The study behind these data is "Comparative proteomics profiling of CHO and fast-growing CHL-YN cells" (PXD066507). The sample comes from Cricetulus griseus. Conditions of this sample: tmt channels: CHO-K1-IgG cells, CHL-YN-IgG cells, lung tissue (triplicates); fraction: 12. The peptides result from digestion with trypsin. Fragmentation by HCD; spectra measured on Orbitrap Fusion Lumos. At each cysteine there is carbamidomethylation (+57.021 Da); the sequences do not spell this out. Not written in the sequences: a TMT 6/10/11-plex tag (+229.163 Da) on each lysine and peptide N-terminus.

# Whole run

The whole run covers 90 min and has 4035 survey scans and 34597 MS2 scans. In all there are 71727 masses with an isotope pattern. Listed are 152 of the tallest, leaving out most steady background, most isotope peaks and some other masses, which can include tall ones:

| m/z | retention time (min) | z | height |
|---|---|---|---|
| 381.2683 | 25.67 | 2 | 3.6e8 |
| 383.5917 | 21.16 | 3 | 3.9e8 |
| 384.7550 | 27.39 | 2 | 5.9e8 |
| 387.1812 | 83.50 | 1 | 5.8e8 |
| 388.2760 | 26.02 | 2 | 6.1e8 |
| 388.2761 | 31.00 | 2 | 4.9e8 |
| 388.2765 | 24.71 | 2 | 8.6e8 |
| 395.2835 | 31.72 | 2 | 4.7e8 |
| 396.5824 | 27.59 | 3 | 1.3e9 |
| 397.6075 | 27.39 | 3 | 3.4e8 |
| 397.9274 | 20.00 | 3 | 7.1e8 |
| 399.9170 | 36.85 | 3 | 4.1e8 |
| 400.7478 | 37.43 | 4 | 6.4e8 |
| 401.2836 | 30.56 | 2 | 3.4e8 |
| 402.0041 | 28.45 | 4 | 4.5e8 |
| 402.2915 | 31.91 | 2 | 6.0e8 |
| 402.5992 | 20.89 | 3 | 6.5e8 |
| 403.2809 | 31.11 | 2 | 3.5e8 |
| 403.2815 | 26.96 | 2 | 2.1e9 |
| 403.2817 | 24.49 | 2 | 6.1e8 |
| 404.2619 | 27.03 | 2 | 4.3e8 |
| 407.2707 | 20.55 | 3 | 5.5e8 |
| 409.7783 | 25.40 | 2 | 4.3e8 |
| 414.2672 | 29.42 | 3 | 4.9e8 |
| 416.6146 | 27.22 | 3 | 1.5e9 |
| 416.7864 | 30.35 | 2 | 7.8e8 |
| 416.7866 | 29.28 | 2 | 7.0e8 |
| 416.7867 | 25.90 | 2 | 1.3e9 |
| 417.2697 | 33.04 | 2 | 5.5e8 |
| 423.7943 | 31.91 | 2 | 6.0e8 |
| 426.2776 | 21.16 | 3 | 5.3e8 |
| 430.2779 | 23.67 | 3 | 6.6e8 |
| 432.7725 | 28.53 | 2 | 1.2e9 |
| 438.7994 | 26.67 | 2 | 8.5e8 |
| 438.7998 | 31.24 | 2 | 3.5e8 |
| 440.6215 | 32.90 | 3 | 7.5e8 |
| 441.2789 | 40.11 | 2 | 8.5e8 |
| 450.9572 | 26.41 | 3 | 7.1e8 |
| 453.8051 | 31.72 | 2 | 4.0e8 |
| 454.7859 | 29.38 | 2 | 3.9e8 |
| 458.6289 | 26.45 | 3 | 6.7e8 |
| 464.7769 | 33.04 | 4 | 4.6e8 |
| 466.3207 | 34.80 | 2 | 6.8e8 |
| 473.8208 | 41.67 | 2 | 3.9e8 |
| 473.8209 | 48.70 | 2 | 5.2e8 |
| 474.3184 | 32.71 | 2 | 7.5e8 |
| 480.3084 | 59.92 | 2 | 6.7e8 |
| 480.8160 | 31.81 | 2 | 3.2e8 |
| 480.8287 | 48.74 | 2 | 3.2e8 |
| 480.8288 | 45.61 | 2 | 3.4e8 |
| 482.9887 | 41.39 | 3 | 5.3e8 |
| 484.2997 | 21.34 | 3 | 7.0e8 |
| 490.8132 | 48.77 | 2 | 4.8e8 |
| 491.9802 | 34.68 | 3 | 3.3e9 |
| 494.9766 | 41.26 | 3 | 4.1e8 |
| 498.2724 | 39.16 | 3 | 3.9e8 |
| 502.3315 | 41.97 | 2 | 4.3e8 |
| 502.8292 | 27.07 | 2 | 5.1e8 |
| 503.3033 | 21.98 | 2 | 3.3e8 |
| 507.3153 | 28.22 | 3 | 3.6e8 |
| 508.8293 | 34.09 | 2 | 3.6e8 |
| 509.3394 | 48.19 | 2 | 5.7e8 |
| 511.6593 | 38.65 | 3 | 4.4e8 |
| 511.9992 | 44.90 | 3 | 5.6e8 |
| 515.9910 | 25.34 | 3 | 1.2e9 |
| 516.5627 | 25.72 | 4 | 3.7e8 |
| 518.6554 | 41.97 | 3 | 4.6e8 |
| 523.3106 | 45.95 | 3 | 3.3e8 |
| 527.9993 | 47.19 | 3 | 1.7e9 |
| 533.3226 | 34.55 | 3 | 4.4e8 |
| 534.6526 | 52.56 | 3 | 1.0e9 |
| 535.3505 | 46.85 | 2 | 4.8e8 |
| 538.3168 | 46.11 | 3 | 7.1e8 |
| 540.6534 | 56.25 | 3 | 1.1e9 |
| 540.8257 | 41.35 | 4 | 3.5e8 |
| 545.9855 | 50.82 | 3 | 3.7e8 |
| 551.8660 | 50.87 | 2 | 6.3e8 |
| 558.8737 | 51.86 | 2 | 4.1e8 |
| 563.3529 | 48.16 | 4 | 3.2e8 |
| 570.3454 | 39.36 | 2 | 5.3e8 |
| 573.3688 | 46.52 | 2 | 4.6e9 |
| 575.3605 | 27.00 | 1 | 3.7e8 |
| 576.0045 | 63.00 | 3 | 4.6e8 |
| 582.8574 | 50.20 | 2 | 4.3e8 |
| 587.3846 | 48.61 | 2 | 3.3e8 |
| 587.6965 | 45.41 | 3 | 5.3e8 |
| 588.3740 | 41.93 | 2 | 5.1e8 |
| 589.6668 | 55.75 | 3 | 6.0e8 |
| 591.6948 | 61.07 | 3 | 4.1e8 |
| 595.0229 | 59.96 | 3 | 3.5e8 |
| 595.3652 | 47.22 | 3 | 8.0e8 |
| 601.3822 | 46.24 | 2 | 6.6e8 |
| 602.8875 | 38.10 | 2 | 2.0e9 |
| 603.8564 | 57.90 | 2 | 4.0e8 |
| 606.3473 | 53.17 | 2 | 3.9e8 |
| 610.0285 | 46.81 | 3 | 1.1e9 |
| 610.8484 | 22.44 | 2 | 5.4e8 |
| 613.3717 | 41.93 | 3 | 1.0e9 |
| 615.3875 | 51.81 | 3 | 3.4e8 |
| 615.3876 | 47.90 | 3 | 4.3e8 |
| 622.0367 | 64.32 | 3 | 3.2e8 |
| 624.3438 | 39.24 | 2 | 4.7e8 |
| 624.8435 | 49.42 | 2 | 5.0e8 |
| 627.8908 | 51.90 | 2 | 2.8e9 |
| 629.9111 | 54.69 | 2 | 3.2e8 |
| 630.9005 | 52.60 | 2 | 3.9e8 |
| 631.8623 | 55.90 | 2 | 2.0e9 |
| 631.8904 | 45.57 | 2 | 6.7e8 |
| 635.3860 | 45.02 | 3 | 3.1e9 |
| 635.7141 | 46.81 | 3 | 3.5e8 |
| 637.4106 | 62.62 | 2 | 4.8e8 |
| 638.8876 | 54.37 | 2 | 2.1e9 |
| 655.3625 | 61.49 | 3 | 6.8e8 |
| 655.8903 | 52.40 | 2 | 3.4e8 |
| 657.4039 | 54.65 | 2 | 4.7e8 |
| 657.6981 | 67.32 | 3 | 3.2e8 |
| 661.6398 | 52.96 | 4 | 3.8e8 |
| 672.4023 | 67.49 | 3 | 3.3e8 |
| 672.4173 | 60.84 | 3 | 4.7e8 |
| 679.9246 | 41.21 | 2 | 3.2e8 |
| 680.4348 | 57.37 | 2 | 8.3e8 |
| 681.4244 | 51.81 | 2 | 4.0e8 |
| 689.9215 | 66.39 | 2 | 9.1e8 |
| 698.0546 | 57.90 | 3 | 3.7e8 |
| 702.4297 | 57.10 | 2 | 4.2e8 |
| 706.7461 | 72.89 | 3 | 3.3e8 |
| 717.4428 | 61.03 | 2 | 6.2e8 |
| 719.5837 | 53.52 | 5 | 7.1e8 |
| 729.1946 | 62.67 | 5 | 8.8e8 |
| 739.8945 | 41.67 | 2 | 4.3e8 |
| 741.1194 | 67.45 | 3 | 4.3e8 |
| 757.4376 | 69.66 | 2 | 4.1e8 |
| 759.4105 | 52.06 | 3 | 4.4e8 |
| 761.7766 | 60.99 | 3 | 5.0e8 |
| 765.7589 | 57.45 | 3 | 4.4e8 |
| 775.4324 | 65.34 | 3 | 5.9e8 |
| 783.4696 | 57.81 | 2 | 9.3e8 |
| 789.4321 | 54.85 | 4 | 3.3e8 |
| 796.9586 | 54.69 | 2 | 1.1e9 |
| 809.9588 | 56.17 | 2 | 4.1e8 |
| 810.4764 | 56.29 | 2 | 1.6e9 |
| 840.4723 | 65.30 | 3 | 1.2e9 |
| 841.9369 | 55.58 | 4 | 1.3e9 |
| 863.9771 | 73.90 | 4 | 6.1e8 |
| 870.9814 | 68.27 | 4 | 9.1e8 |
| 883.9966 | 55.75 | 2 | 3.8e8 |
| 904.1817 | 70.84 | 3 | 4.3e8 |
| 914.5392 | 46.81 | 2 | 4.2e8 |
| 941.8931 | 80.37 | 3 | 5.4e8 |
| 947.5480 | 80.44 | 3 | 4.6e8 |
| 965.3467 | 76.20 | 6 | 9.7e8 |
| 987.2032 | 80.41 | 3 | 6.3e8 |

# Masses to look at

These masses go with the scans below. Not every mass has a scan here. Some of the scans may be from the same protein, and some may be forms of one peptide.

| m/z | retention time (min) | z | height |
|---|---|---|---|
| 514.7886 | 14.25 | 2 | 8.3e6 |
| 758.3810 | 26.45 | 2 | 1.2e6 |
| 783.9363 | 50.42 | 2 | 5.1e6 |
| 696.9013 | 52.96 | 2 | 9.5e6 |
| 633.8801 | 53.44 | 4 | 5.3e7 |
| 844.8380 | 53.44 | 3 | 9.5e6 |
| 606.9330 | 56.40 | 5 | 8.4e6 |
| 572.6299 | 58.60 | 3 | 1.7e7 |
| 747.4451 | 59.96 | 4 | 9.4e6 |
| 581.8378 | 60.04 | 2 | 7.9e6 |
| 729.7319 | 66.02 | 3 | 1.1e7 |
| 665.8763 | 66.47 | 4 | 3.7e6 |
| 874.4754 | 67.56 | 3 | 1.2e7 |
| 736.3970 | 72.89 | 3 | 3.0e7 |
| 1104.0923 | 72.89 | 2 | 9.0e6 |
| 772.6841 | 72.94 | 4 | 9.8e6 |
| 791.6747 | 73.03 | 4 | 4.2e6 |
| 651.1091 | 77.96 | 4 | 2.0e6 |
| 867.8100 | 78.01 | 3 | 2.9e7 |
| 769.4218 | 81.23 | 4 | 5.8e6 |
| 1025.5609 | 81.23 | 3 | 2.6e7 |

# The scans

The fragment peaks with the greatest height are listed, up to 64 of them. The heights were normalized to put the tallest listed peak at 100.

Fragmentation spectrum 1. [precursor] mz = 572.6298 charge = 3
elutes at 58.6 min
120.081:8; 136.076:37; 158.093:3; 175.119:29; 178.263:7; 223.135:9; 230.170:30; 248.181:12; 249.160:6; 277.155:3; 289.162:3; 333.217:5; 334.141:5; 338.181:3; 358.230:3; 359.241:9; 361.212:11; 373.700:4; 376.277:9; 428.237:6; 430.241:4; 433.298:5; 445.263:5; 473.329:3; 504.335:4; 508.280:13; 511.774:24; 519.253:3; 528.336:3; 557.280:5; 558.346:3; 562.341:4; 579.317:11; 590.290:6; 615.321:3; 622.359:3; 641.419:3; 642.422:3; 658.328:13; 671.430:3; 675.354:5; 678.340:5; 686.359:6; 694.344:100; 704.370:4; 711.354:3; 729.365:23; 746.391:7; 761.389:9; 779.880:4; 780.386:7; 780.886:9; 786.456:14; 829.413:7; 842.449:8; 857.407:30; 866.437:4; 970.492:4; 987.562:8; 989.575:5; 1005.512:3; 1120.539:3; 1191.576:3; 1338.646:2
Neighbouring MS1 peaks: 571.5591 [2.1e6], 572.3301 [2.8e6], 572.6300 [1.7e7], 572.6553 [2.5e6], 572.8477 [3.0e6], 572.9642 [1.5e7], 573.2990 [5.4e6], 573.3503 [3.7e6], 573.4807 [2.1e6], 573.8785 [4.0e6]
Fragment assignments: 175.119 y1, 445.263 y3, 223.135 y3++, 675.354 y5, 338.181 y5++, 746.391 y6, 373.700 y6++, 430.241 y7++, 511.774 y8++, 678.340 y11++, 361.212 b1, 508.280 b2, 579.317 b3, 694.344 b4, 857.407 b5, 970.492 b6, 158.093 y1-NH3, 428.237 y3-NH3, 557.280 y4-NH3, 658.328 y5-NH3, 729.365 y6-NH3, 842.449 y7-NH3, 1005.512 y8-NH3, 1120.539 y9-NH3, 1191.576 y10-NH3, 1338.646 y11-NH3, 333.217 a1, 829.413 a5, 249.160 internal-YL-CO, 277.155 internal-YL, 334.141 internal-FAD, 120.081 F immonium, 136.076 Y immonium, 230.170 cleaved tag
Potential peptides: {"MFADYLATENRR": 0.99}
Protein: Coatomer subunit epsilon (COPE, Q60445)

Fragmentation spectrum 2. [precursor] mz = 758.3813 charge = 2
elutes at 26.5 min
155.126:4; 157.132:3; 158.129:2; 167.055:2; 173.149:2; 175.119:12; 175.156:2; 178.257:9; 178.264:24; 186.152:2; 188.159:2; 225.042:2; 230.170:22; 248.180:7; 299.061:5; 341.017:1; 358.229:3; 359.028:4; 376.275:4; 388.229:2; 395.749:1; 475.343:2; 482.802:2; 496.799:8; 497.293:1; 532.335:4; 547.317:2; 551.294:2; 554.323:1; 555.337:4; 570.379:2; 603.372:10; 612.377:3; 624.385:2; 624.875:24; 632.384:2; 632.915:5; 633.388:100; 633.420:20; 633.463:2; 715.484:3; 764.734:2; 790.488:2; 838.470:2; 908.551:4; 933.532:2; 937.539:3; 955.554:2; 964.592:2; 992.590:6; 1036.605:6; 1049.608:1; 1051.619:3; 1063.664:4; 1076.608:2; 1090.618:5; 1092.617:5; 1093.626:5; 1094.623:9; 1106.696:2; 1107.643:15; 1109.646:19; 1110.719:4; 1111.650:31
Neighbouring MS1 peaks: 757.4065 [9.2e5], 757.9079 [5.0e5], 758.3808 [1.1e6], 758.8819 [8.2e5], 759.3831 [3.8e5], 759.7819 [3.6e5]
Fragment assignments: no assignments
Potential peptides: unknown

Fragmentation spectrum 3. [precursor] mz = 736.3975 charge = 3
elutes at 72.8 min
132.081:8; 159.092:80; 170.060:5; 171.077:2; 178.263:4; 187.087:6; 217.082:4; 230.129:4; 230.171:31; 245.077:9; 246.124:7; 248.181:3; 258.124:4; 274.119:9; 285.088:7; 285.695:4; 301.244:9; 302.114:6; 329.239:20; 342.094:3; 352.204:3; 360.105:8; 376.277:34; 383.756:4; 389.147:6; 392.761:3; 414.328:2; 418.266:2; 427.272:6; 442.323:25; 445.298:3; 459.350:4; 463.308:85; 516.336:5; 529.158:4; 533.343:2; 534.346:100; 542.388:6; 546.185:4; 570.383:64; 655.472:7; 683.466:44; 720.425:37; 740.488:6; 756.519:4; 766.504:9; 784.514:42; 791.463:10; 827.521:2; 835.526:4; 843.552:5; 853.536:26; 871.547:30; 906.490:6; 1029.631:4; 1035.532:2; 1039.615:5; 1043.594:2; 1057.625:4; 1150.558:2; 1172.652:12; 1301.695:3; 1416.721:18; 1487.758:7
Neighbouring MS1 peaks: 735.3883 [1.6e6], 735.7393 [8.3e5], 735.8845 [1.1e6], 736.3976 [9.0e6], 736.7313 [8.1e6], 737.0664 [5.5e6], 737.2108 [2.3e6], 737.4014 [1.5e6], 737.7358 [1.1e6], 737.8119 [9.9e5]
Fragment assignments: 376.277 y1, 463.308 y2, 534.346 y3, 720.425 y4, 791.463 y5, 906.490 y6, 1035.532 y7, 1150.558 y8, 329.239 b1, 442.323 b2, 570.383 b3, 683.466 b4, 784.514 b5, 871.547 b6, 1057.625 b7, 1172.652 b8, 1301.695 b9, 1416.721 b10, 1487.758 b11, 445.298 y2-H2O, 516.336 y3-H2O, 352.204 y4-NH3++, 766.504 b5-H2O, 853.536 b6-H2O, 1039.615 b7-H2O, 301.244 a1, 414.328 a2, 542.388 a3, 655.472 a4, 756.519 a5, 843.552 a6, 1029.631 a7, 217.082 internal-DE-CO, 230.129 internal-AW-CO, 245.077 internal-DE, 246.124 internal-SW-CO, 258.124 internal-AW, 274.119 internal-SW, 302.114 internal-WD, 342.094 internal-DED-H2O, 360.105 internal-DED, 389.147 internal-SWD, 546.185 internal-WDED, 159.092 W immonium, 230.171 cleaved tag
Potential peptides: {"VLQLTSWDEDAWASK": 0.99}
Protein: Vinculin (Vcl, A0A8C2MQX8)

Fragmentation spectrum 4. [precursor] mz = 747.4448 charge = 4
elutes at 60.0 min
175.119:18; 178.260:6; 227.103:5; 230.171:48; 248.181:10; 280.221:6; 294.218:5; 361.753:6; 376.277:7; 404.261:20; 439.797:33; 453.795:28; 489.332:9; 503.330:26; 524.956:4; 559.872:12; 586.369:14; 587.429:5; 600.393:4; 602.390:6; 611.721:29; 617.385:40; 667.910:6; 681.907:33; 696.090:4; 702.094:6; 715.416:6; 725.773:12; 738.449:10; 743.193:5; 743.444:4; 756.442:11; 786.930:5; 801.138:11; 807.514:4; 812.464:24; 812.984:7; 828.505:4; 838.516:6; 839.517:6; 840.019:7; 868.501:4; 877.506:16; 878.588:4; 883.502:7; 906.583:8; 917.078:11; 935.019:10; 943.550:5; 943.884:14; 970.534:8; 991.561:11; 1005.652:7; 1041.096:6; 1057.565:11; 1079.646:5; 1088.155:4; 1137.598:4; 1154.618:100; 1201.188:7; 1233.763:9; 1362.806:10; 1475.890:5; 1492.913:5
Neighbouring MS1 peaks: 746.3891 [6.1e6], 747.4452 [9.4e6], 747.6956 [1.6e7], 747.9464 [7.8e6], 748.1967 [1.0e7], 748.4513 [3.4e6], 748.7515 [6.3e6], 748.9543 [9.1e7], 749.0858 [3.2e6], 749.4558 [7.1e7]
Fragment assignments: 175.119 y1, 586.369 y5, 715.416 y6, 812.464 y7, 883.502 y8, 970.534 y9, 1057.565 y10, 1154.618 y11, 756.442 y12++, 812.984 y13++, 877.506 y14++, 935.019 y15++, 991.561 y16++, 1041.096 y17++, 587.429 b1, 294.218 b1++, 807.514 b3, 404.261 b3++, 906.583 b4, 453.795 b4++, 1005.652 b5, 503.330 b5++, 559.872 b6++, 1233.763 b7, 617.385 b7++, 1362.806 b8, 681.907 b8++, 1475.890 b9, 738.449 b9++, 917.078 b10++, 611.721 b10+++, 702.094 b13+++, 1088.155 b14++, 725.773 b14+++, 801.138 b16+++, 1137.598 y11-NH3, 868.501 y14-H2O++, 1079.646 b14-NH3++, 878.588 a4, 743.193 parent-NH3++++, 227.103 internal-PE, 600.393 internal-EIK, 230.171 cleaved tag, 743.444 parent-NH3++++ 13C
Potential peptides: {"KYGVVLDEIKPSSAPELQAVR": 0.99}
Protein: Coatomer subunit epsilon (COPE, Q60445)

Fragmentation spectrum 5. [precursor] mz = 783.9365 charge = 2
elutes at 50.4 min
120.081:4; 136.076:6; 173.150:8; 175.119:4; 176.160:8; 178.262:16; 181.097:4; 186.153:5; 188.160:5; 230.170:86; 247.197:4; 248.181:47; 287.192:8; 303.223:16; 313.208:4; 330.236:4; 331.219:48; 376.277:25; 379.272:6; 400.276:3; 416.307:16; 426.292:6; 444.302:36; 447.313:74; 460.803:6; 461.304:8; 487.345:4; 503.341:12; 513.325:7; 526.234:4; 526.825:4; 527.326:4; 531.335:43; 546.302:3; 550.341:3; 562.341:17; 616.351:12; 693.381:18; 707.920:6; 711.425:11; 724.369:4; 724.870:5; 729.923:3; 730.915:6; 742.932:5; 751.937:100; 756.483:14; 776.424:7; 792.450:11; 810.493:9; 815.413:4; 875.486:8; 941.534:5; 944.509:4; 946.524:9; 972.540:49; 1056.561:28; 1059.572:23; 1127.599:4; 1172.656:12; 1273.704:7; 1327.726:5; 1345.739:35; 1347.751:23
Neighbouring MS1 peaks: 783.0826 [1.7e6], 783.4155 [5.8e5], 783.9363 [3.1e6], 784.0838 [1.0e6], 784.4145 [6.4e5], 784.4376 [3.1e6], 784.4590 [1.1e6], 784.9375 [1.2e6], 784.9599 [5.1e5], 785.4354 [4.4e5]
Fragment assignments: 376.277 y1, 447.313 y2, 562.341 y3, 693.381 y4, 792.450 y5, 331.219 b1, 444.302 b2, 531.335 b3, 875.486 y6-CH4SO, 972.540 y7-CH4SO, 1059.572 y8-CH4SO, 1172.656 y9-CH4SO, 426.292 b2-H2O, 513.325 b3-H2O, 711.425 b5-CH4SO, 810.493 b6-CH4SO, 941.534 b7-CH4SO, 1056.561 b8-CH4SO, 1127.599 b9-CH4SO, 303.223 a1, 416.307 a2, 503.341 a3, 751.937 parent-CH4SO++, 230.170 cleaved tag
Potential peptides: {"TISPM[+15.9949]VMDAK": 0.99}
Protein: Vinculin (Vcl, A0A8C2MQX8)

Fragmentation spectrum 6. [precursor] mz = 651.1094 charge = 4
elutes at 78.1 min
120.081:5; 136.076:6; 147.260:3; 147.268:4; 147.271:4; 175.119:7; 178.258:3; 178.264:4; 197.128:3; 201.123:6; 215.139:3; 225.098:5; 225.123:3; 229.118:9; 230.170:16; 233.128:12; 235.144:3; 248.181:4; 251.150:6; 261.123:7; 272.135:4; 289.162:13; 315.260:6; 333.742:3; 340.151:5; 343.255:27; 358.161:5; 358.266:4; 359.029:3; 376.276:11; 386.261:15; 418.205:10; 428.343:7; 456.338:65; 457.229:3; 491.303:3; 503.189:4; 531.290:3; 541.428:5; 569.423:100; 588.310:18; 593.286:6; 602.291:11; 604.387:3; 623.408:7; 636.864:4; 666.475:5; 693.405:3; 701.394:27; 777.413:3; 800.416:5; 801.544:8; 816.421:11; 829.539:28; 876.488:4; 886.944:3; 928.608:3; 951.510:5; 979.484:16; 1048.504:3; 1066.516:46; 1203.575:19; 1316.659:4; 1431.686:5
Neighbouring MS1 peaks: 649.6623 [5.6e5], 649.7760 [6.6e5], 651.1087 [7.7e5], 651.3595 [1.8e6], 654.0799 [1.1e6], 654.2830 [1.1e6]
Fragment assignments: 175.119 y1, 289.162 y2, 418.205 y3, 531.290 y4, 588.310 y5, 701.394 y6, 816.421 y7, 979.484 y8, 1066.516 y9, 1203.575 y10, 602.291 y10++, 1316.659 y11, 1431.686 y12, 886.944 y15++, 343.255 b1, 456.338 b2, 569.423 b3, 666.475 b4, 829.539 b5, 928.608 b6, 272.135 y2-NH3, 1048.504 y9-H2O, 593.286 y10-H2O++, 315.260 a1, 428.343 a2, 541.428 a3, 801.544 a5, 201.123 internal-VE-CO, 225.098 internal-HS, 229.118 internal-VE, 233.128 internal-PY-CO, 251.150 internal-LH, 261.123 internal-PY, 340.151 internal-ELD-H2O, 358.161 internal-ELD, 457.229 internal-VELD, 503.189 internal-HSYD, 136.076 Y immonium, 230.170 cleaved tag
Potential peptides: {"LILPYVELDLHSYDLGIENR": 0.99}
Protein: Isocitrate dehydrogenase [NADP] (Idh1, G3HU51)

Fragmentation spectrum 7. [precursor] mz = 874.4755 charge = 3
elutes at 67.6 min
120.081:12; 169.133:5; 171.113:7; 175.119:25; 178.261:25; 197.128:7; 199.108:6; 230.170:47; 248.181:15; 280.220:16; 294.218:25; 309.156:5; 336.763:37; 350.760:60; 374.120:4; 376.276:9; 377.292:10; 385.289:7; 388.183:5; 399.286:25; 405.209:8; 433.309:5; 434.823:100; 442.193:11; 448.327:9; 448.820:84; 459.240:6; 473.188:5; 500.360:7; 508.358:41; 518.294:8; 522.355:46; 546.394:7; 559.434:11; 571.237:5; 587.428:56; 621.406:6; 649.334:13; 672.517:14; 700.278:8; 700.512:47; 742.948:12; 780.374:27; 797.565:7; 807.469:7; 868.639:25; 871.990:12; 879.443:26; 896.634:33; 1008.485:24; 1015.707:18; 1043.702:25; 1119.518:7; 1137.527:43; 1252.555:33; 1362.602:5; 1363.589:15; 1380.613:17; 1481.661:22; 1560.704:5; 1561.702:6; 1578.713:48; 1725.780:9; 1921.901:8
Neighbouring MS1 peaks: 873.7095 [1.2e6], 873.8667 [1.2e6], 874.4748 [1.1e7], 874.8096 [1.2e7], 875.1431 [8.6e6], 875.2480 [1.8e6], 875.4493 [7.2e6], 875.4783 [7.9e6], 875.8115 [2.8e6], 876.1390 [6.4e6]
Fragment assignments: 175.119 y1, 405.209 y3, 518.294 y4, 649.334 y5, 780.374 y6, 879.443 y7, 1008.485 y8, 1137.527 y9, 1252.555 y10, 1380.613 y11, 1481.661 y12, 1578.713 y13, 1725.780 y14, 1921.901 y16, 587.428 b1, 294.218 b1++, 700.512 b2, 350.760 b2++, 797.565 b3, 399.286 b3++, 896.634 b4, 448.820 b4++, 1043.702 b5, 522.355 b5++, 621.406 b7++, 742.948 b9++, 807.469 b10++, 871.990 b11++, 388.183 y3-NH3, 1119.518 y9-H2O, 1362.602 y11-H2O, 1363.589 y11-NH3, 1560.704 y13-H2O, 559.434 a1, 672.517 a2, 868.639 a4, 1015.707 a5, 169.133 internal-PV-CO, 171.113 internal-PT-CO, 197.128 internal-PV, 199.108 internal-PT, 374.120 internal-DEE, 442.193 internal-PTQD, 473.188 internal-DEEV, 571.237 internal-PTQDE, 700.278 internal-PTQDEE, 120.081 F immonium, 230.170 cleaved tag, 1561.702 y13-H2O 13C
Potential peptides: {"KLPVFPTQDEEVMMLTER": 0.99}
Protein: Probable ATP-dependent RNA helicase DDX47 (Ddx47, A0A8C2MCS3)

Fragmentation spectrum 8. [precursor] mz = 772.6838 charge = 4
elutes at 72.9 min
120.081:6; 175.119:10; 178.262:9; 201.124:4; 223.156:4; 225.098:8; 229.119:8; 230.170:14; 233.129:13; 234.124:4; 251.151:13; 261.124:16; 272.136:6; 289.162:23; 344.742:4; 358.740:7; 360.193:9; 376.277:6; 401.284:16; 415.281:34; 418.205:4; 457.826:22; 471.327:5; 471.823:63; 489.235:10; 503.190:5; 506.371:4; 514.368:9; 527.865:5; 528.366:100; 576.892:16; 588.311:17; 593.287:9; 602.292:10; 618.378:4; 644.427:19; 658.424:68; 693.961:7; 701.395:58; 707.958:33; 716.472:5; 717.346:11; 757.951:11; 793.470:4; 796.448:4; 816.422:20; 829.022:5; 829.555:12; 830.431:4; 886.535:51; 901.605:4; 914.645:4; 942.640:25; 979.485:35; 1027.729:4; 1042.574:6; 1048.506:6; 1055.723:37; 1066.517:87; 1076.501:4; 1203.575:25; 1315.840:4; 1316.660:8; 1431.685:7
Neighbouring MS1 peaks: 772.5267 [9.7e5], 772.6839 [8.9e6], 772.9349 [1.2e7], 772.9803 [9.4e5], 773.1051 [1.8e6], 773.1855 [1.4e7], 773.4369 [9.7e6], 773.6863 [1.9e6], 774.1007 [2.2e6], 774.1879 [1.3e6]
Relative to scan 6, this peptide measures about 486.30 Da heavier. The peaks in common include that scan's y6, y7, y8, y9, y10, y10++, y11 and y12. Shifted by that mass: scan 6's b1 to 829.555 (b3 here), b2 to 942.640 (b4 here), b3 to 1055.723 (b5 here), b5 to 1315.840 (b7 here).
Fragment assignments: 175.119 y1, 289.162 y2, 418.205 y3, 588.311 y5, 701.395 y6, 816.422 y7, 979.485 y8, 1066.517 y9, 1203.575 y10, 602.292 y10++, 1316.660 y11, 1431.685 y12, 716.472 b2, 358.740 b2++, 829.555 b3, 415.281 b3++, 942.640 b4, 471.823 b4++, 1055.723 b5, 528.366 b5++, 576.892 b6++, 1315.840 b7, 658.424 b7++, 707.958 b8++, 829.022 b10++, 886.535 b11++, 796.448 b16+++, 272.136 y2-NH3, 1048.506 y9-H2O, 593.287 y10-H2O++, 914.645 a4, 1027.729 a5, 201.124 internal-VE-CO, 223.156 internal-LH-CO, 225.098 internal-HS, 229.119 internal-VE, 233.129 internal-PY-CO, 251.151 internal-LH, 261.124 internal-PY, 360.193 internal-PYV, 489.235 internal-PYVE, 503.190 internal-HSYD, 717.346 internal-PYVELD, 230.170 cleaved tag
Potential peptides: {"EKLILPYVELDLHSYDLGIENR": 0.98}
Protein: Isocitrate dehydrogenase [NADP] (Idh1, G3HU51)

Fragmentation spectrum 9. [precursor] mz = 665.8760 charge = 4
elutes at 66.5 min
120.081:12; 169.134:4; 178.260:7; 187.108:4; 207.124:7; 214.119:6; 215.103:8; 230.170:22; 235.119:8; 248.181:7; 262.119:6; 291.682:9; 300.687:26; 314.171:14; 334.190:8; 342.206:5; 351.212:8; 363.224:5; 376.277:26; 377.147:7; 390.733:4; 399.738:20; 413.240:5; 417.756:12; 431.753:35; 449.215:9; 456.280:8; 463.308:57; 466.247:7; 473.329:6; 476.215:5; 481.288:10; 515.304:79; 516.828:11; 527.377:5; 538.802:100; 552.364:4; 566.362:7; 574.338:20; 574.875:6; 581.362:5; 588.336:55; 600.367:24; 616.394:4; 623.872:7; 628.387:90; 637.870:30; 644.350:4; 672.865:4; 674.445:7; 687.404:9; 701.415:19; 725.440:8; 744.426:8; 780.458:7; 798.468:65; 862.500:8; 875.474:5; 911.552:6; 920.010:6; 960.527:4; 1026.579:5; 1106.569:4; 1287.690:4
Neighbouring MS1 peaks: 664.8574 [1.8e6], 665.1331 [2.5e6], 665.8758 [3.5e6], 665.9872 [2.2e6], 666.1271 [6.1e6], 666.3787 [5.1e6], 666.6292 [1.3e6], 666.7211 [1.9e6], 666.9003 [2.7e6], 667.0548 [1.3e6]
Fragment assignments: 376.277 y1, 463.308 y2, 600.367 y3, 300.687 y3++, 701.415 y4, 351.212 y4++, 798.468 y5, 399.738 y5++, 911.552 y6, 456.280 y6++, 1026.579 y7, 1287.690 y9, 644.350 y9++, 515.304 b3, 628.387 b4, 725.440 b5, 862.500 b6, 431.753 b6++, 481.288 b7++, 538.802 b8++, 588.336 b9++, 637.870 b10++, 687.404 b11++, 744.426 b12++, 875.474 b14++, 291.682 y3-H2O++, 342.206 y4-H2O++, 780.458 y5-H2O, 390.733 y5-H2O++, 187.108 internal-VD-CO, 207.124 internal-PH-CO, 214.119 internal-VN, 215.103 internal-VD, 235.119 internal-PH, 262.119 internal-NF, 314.171 internal-VDV, 334.190 internal-PHV, 377.147 internal-NFD, 413.240 internal-VDVV, 449.215 internal-PHVD, 476.215 internal-VNFD, 120.081 F immonium, 230.170 cleaved tag
Potential peptides: {"GLDIPHVDVVVNFDIPTHSK": 0.99}
Protein: Probable ATP-dependent RNA helicase DDX47 (Ddx47, A0A8C2MCS3)

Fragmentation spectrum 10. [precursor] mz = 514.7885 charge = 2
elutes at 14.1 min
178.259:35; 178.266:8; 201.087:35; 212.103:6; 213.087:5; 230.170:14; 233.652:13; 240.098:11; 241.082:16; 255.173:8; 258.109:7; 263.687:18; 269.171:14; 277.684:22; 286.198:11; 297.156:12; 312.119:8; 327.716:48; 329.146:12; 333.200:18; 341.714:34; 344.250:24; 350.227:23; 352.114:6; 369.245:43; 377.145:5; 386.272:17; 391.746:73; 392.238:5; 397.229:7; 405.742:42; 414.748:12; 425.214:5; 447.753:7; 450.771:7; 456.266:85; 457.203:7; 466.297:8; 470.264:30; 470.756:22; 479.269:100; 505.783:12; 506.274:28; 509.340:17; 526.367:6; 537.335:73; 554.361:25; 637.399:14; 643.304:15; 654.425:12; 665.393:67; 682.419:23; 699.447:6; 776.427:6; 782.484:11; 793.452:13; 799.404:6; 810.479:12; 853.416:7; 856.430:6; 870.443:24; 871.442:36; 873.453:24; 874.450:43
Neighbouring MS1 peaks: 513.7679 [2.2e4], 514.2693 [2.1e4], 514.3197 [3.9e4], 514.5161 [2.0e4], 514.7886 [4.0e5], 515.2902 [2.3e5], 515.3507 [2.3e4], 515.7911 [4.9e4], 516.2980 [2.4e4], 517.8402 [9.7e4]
Fragment assignments: 643.304 y6, 386.272 b1, 554.361 b3, 682.419 b4, 341.714 b4++, 810.479 b5, 405.742 b5++, 470.264 b6++, 201.087 y2-H2O, 329.146 y3-H2O, 457.203 y4-H2O, 466.297 b2-NH3, 537.335 b3-NH3, 665.393 b4-NH3, 333.200 b4-NH3++, 793.452 b5-NH3, 397.229 b5-NH3++, 526.367 a3, 654.425 a4, 782.484 a5, 505.783 parent-H2O++, 506.274 parent-NH3++, 297.156 internal-PAQ, 425.214 internal-PAQQ, 230.170 cleaved tag
Potential peptides: {"RPAQQEA": 0.98}
Protein: Calcium-binding protein 39 (Cab39, A0A8C2MYG4)

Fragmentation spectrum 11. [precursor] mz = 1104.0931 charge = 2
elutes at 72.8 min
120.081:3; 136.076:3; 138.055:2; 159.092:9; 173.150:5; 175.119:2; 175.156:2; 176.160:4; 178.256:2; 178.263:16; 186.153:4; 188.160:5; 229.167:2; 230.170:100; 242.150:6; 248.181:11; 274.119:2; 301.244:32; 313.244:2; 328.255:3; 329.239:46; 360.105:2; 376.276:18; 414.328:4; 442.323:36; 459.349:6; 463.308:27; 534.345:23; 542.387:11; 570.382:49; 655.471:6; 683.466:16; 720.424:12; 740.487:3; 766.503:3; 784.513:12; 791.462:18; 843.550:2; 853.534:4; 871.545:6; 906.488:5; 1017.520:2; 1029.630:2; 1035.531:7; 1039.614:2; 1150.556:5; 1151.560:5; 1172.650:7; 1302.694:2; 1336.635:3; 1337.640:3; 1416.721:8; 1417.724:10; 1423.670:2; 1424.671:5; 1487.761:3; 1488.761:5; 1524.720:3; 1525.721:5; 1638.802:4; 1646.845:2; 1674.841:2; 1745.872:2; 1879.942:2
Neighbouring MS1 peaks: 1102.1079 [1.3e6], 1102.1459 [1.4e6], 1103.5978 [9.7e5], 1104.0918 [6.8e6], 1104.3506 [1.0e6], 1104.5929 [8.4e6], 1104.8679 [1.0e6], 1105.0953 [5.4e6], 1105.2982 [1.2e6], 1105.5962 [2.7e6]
The same neutral mass as scan 3, at another charge and at about the same time. Recurring here: that scan's y1, y2, y3, y4, y5, y6, y7 and y8.
Fragment assignments: 376.276 y1, 463.308 y2, 534.345 y3, 720.424 y4, 791.462 y5, 906.488 y6, 1035.531 y7, 1150.556 y8, 1336.635 y9, 1423.670 y10, 1524.720 y11, 329.239 b1, 442.323 b2, 570.382 b3, 683.466 b4, 784.513 b5, 871.545 b6, 1172.650 b8, 1416.721 b10, 1487.761 b11, 1017.520 y7-H2O, 766.503 b5-H2O, 853.534 b6-H2O, 1039.614 b7-H2O, 301.244 a1, 414.328 a2, 542.387 a3, 655.471 a4, 843.550 a6, 242.150 internal-LQ, 274.119 internal-SW, 360.105 internal-DED, 159.092 W immonium, 230.170 cleaved tag, 1151.560 y8 13C, 1337.640 y9 13C, 1417.724 b10 13C, 1525.721 y11 13C
Potential peptides: {"VLQLTSWDEDAWASK": 0.99}
Protein: Vinculin (Vcl, A0A8C2MQX8)

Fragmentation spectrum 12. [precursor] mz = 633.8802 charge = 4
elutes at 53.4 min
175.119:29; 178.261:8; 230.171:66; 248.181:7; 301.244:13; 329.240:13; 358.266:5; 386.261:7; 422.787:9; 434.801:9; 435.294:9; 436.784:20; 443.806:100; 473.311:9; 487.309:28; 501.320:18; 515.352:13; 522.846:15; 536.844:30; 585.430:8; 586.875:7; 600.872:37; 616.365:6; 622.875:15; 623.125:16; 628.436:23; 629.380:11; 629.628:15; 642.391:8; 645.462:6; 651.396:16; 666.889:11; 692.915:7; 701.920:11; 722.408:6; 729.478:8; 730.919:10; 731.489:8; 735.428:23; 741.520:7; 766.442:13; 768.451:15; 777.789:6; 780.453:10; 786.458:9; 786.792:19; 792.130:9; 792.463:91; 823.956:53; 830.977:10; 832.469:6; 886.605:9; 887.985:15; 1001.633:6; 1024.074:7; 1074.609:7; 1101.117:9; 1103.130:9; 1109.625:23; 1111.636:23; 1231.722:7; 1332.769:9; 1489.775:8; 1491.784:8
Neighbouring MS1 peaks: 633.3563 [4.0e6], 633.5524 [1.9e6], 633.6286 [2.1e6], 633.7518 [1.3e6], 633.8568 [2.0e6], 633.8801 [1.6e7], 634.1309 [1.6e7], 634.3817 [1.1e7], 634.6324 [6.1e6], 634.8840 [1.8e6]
Fragment assignments: 175.119 y1, 645.462 y3, 886.605 y5, 443.806 y5++, 1001.633 y6, 501.320 y6++, 1231.722 y8, 616.365 y8++, 1332.769 y9, 666.889 y9++, 730.919 y10++, 780.453 y11++, 830.977 y12++, 735.428 y15+++, 329.240 b1, 386.261 b2, 436.784 b4++, 487.309 b5++, 536.844 b6++, 600.872 b7++, 651.396 b8++, 701.920 b9++, 766.442 b10++, 823.956 b11++, 887.985 b12++, 515.352 y2-NH3, 628.436 y3-NH3, 741.520 y4-NH3, 435.294 y5-NH3++, 722.408 y10-NH3++, 642.391 b8-H2O++, 692.915 b9-H2O++, 301.244 a1, 358.266 a2, 629.380 parent-H2O++++, 629.628 parent-NH3++++, 230.171 cleaved tag
Potential peptides: {"VGKETVQTTEDQILKR": 0.99}
Protein: Vinculin (Vcl, A0A8C2MQX8)

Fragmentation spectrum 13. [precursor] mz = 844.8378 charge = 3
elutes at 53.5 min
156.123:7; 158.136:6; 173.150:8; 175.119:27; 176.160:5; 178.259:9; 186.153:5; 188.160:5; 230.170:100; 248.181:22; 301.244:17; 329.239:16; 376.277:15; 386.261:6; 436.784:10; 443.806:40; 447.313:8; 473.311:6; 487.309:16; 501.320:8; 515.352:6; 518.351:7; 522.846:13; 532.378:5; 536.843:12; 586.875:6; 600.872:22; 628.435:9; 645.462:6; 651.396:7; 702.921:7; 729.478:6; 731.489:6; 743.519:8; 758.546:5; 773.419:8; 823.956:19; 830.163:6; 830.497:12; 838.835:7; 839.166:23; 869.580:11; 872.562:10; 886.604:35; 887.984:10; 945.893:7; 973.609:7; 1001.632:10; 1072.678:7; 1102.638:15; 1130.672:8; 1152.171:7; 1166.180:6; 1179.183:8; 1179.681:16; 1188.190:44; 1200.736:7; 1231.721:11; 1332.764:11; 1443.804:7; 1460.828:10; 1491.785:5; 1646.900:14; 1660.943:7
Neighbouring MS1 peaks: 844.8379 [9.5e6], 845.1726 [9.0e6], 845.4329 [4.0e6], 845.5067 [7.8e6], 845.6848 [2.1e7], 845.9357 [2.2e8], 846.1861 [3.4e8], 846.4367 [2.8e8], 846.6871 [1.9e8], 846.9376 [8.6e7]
Same neutral mass as scan 12, in a different charge state and at about the same time. Recurring here: that scan's y1, y3, y5, y5++, y6, y6++, y8 and y9.
Fragment assignments: 175.119 y1, 532.378 y2, 645.462 y3, 758.546 y4, 886.604 y5, 443.806 y5++, 1001.632 y6, 501.320 y6++, 1130.672 y7, 1231.721 y8, 1332.764 y9, 1460.828 y10, 1660.943 y12, 1102.638 y15++, 329.239 b1, 386.261 b2, 743.519 b3, 872.562 b4, 436.784 b4++, 973.609 b5, 487.309 b5++, 1072.678 b6, 536.843 b6++, 1200.736 b7, 600.872 b7++, 651.396 b8++, 1646.900 b11, 823.956 b11++, 887.984 b12++, 515.352 y2-NH3, 628.435 y3-NH3, 869.580 y5-NH3, 1443.804 y10-NH3, 301.244 a1, 838.835 parent-H2O+++, 839.166 parent-NH3+++, 230.170 cleaved tag
Potential peptides: {"VGKETVQTTEDQILKR": 0.99}
Protein: Vinculin (Vcl, A0A8C2MQX8)

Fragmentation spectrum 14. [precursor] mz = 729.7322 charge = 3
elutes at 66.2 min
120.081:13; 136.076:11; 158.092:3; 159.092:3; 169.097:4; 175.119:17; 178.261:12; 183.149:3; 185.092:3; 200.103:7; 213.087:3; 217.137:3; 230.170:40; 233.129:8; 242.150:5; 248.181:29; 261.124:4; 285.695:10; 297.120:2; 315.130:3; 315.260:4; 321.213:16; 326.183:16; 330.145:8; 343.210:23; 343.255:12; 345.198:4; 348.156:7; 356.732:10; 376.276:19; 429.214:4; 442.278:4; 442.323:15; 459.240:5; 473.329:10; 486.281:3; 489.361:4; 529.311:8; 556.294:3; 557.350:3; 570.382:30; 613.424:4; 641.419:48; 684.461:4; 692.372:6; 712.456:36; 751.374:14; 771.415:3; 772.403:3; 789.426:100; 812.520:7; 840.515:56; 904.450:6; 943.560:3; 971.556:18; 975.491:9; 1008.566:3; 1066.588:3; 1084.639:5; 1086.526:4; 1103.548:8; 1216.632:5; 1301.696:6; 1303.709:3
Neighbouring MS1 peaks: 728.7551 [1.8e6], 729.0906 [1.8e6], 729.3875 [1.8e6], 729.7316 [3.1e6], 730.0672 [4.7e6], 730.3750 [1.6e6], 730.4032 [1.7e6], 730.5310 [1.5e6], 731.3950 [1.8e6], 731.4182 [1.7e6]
Fragment assignments: 175.119 y1, 343.210 y3, 442.278 y4, 529.311 y5, 692.372 y6, 789.426 y7, 904.450 y8, 975.491 y9, 1103.548 y10, 1216.632 y11, 343.255 b1, 442.323 b2, 570.382 b3, 641.419 b4, 712.456 b5, 840.515 b6, 971.556 b7, 1084.639 b8, 158.092 y1-NH3, 326.183 y3-NH3, 771.415 y7-H2O, 772.403 y7-NH3, 1086.526 y10-NH3, 315.260 a1, 613.424 a4, 684.461 a5, 812.520 a6, 943.560 a7, 169.097 internal-PA, 185.092 internal-DP-CO, 200.103 internal-QA, 213.087 internal-DP, 233.129 internal-PY-CO, 242.150 internal-LQ, 261.124 internal-PY, 315.130 internal-QAD, 330.145 internal-PYS-H2O, 348.156 internal-PYS, 136.076 Y immonium, 230.170 cleaved tag
Potential peptides: {"LVQAAQMLQADPYSVPAR": 0.99}
Protein: Vinculin (Vcl, A0A8C2MQX8)

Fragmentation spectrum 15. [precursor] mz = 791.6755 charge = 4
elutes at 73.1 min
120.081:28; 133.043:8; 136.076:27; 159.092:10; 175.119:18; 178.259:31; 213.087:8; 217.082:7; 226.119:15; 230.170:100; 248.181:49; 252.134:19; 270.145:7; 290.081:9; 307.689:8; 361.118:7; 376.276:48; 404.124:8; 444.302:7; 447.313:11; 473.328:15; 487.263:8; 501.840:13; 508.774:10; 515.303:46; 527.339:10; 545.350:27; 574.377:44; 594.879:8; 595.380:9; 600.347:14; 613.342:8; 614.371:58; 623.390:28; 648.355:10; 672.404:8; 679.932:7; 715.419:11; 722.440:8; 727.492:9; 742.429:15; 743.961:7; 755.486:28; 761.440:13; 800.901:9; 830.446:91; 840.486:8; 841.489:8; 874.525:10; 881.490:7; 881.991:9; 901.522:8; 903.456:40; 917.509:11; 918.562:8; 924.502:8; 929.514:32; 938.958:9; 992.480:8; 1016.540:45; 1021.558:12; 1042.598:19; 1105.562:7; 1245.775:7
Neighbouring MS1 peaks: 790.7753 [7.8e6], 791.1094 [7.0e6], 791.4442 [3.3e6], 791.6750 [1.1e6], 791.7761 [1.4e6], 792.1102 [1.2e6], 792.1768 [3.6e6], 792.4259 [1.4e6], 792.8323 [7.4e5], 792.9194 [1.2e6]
Fragment assignments: 376.276 y1, 574.377 y3, 501.840 y5++, 594.879 y6++, 1245.775 y7, 623.390 y7++, 679.932 y8++, 743.961 y9++, 881.490 y11++, 515.303 b3, 614.371 b4, 715.419 b5, 830.446 b6, 929.514 b7, 1042.598 b8, 901.522 a7, 361.118 internal-CEA, 404.124 internal-CDQ, 672.404 internal-GWAK, 133.043 C(cam) immonium, 159.092 W immonium, 230.170 cleaved tag, 595.380 y6++ 13C, 881.991 y11++ 13C
Potential peptides: {"DLGVTDVLCEACDQLGWAKPTK": 0.99}
Protein: Probable ATP-dependent RNA helicase DDX47 (Ddx47, A0A8C2MCS3)

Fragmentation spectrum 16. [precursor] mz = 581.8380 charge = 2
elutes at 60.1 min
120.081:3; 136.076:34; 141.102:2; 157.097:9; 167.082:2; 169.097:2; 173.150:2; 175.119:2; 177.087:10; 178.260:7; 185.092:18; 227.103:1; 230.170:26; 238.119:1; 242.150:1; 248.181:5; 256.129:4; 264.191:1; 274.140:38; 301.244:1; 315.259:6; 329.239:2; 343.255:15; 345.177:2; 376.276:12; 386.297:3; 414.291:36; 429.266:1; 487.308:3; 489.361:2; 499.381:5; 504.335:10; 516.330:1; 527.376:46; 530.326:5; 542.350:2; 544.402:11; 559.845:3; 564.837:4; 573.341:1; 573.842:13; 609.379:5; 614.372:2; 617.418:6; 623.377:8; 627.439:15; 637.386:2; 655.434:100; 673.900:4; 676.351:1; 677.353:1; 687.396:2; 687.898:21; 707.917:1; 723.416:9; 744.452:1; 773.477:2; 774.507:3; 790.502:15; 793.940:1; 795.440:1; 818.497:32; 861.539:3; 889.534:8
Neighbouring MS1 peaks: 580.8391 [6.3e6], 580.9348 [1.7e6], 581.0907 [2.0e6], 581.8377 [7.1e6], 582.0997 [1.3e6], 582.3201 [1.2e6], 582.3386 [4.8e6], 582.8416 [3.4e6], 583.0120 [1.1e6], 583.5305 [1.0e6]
Fragment assignments: 177.087 y2, 274.140 y3, 345.177 y4, 343.255 b1, 414.291 b2, 527.376 b3, 655.434 b4, 818.497 b5, 889.534 b6, 256.129 y3-H2O, 315.259 a1, 386.297 a2, 499.381 a3, 627.439 a4, 790.502 a5, 861.539 a6, 141.102 internal-AP-CO, 157.097 internal-PS-CO, 167.082 internal-PS-H2O, 169.097 internal-AP, 185.092 internal-PS, 242.150 internal-LQ, 136.076 Y immonium, 230.170 cleaved tag
Potential peptides: {"LALQYAPSA": 0.99}
Protein: Coatomer subunit epsilon (COPE, Q60445)

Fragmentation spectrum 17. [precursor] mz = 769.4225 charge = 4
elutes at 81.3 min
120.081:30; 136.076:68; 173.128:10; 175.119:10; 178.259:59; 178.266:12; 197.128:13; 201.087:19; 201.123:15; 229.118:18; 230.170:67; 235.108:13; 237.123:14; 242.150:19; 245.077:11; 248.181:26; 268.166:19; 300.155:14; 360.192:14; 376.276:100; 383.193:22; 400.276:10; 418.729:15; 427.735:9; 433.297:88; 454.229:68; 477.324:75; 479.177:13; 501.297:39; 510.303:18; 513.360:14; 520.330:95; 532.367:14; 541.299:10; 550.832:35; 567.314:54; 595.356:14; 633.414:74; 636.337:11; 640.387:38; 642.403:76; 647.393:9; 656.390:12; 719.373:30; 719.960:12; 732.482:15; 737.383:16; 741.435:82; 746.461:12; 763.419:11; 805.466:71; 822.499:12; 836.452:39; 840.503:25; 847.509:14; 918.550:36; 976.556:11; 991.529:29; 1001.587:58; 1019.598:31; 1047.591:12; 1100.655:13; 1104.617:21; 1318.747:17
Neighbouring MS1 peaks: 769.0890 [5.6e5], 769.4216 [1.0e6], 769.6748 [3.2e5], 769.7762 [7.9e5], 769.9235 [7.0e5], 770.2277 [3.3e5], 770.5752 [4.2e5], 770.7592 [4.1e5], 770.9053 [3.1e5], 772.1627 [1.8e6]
Fragment assignments: 376.276 y1, 477.324 y2, 640.387 y3, 741.435 y4, 840.503 y5, 400.276 b2, 513.360 b3, 642.403 b4, 805.466 b5, 918.550 b6, 1019.598 b7, 1318.747 b10, 822.499 y5-H2O, 1001.587 b7-H2O, 1100.655 b8-H2O, 300.155 internal-VAE, 136.076 Y immonium, 230.170 cleaved tag
Potential peptides: {"GILEYLTVAEVVETMEDLVTYTK": 0.99}
Protein: Vinculin (Vcl, A0A8C2MQX8)

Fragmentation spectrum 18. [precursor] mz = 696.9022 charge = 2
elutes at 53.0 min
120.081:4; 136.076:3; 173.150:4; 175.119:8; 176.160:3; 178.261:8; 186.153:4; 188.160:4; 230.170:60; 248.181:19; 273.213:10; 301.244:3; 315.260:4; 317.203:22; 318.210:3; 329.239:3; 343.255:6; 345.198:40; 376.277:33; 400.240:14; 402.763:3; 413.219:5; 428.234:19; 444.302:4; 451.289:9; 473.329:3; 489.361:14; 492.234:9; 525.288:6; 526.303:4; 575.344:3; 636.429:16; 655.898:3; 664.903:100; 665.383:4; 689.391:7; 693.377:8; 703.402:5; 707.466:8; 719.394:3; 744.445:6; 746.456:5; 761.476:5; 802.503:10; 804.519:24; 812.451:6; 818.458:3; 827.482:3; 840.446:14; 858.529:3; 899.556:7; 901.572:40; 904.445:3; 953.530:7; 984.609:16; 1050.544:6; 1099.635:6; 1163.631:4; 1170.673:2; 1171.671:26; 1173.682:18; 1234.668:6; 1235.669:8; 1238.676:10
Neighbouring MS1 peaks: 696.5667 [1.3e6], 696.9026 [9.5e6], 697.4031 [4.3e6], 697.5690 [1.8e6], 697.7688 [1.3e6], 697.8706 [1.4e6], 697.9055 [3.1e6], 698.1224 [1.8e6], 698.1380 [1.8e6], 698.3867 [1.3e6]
Fragment assignments: 376.277 y1, 489.361 y2, 636.429 y3, 707.466 y4, 804.519 y5, 402.763 y5++, 901.572 y6, 451.289 y6++, 345.198 b1, 492.234 b2, 904.445 b6, 984.609 y7-CH4SO, 428.234 b2-CH4SO, 525.288 b3-CH4SO, 693.377 b5-CH4SO, 840.446 b6-CH4SO, 953.530 b7-CH4SO, 317.203 a1, 664.903 parent-CH4SO++, 413.219 internal-PPAF, 526.303 internal-PPAFI, 120.081 F immonium, 230.170 cleaved tag
Potential peptides: {"DM[+15.9949]PPAFIK": 0.99}
Protein: Vinculin (Vcl, A0A8C2MQX8)

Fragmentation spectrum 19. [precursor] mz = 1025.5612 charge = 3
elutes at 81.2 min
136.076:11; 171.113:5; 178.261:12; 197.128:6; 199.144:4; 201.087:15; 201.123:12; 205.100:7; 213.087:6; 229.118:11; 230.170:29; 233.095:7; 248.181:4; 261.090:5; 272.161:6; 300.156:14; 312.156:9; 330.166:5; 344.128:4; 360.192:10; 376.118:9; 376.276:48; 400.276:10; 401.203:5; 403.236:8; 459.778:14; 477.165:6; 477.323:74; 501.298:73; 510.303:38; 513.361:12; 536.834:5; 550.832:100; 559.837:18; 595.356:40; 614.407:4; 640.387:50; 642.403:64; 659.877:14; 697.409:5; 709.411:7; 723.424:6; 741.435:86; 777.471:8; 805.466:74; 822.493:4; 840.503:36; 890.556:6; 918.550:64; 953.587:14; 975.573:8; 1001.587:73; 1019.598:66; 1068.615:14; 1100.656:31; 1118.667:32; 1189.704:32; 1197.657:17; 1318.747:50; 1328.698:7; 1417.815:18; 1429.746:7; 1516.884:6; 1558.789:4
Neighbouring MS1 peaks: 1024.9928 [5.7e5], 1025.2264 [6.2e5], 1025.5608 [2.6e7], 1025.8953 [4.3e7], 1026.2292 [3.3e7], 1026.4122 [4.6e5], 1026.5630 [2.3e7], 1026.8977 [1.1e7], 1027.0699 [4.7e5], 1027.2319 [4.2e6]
Same neutral mass as scan 17, in a different charge state and at about the same time. Recurring here: scan 17's b6, b7, b10, y1, y2, y3, y4 and y5.
Fragment assignments: 376.276 y1, 477.323 y2, 640.387 y3, 741.435 y4, 840.503 y5, 953.587 y6, 1068.615 y7, 1197.657 y8, 1328.698 y9, 1429.746 y10, 1558.789 y11, 400.276 b2, 513.361 b3, 642.403 b4, 805.466 b5, 918.550 b6, 1019.598 b7, 1118.667 b8, 1189.704 b9, 1318.747 b10, 1417.815 b11, 1516.884 b12, 723.424 y4-H2O, 822.493 y5-H2O, 1001.587 b7-H2O, 1100.656 b8-H2O, 614.407 a4, 777.471 a5, 890.556 a6, 171.113 internal-VA, 199.144 internal-VV, 201.087 internal-AE, 201.123 internal-TV, 205.100 internal-TM-CO, 229.118 internal-EV, 233.095 internal-TM, 261.090 internal-ME, 272.161 internal-TVA, 300.156 internal-VAE, 312.156 internal-VET-H2O, 330.166 internal-VET, 376.118 internal-MED, 401.203 internal-TVAE, 477.165 internal-TMED, 136.076 Y immonium, 230.170 cleaved tag
Potential peptides: {"GILEYLTVAEVVETMEDLVTYTK": 0.99}
Protein: Vinculin (Vcl, A0A8C2MQX8)

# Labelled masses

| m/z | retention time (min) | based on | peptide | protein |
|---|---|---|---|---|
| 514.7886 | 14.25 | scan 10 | RPAQQEA | Cab39 |
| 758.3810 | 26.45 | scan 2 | unknown | - |
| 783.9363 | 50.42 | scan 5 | TISPM[+15.9949]VMDAK | Vcl |
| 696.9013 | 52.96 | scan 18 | DM[+15.9949]PPAFIK | Vcl |
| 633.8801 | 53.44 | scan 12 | VGKETVQTTEDQILKR | Vcl |
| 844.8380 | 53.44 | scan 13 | VGKETVQTTEDQILKR | Vcl |
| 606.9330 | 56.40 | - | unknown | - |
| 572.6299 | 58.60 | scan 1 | MFADYLATENRR | COPE |
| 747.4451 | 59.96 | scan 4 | KYGVVLDEIKPSSAPELQAVR | COPE |
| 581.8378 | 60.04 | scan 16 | LALQYAPSA | COPE |
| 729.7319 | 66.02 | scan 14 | LVQAAQMLQADPYSVPAR | Vcl |
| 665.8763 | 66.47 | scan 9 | GLDIPHVDVVVNFDIPTHSK | Ddx47 |
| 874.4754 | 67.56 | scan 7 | KLPVFPTQDEEVMMLTER | Ddx47 |
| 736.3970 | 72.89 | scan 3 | VLQLTSWDEDAWASK | Vcl |
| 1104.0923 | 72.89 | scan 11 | VLQLTSWDEDAWASK | Vcl |
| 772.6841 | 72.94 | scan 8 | EKLILPYVELDLHSYDLGIENR | Idh1 |
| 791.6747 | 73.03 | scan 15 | DLGVTDVLCEACDQLGWAKPTK | Ddx47 |
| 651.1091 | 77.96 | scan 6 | LILPYVELDLHSYDLGIENR | Idh1 |
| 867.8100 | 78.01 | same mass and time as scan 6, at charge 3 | LILPYVELDLHSYDLGIENR | Idh1 |
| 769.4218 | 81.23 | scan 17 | GILEYLTVAEVVETMEDLVTYTK | Vcl |
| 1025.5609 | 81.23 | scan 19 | GILEYLTVAEVVETMEDLVTYTK | Vcl |

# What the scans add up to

- Scans 1, 4 and 16: 3 peptides of Coatomer subunit epsilon (COPE, Q60445). These scans cover residues 65-97 and 300-308 of its 308 residues.
- Scans 3, 5, 11, 12, 13, 14, 17, 18 and 19: 6 peptides of Vinculin (Vcl, A0A8C2MQX8). These scans cover residues 57-80, 88-105, 140-162, 247-261 and 793-802 of its 1134 residues.
- Scans 6 and 8: 2 peptides of Isocitrate dehydrogenase [NADP] (Idh1, G3HU51). These scans cover residues 28-49 of its 414 residues.
- Scans 7, 9 and 15: 3 peptides of Probable ATP-dependent RNA helicase DDX47 (Ddx47, A0A8C2MCS3). These scans cover residues 28-49, 326-345 and 385-402 of its 455 residues.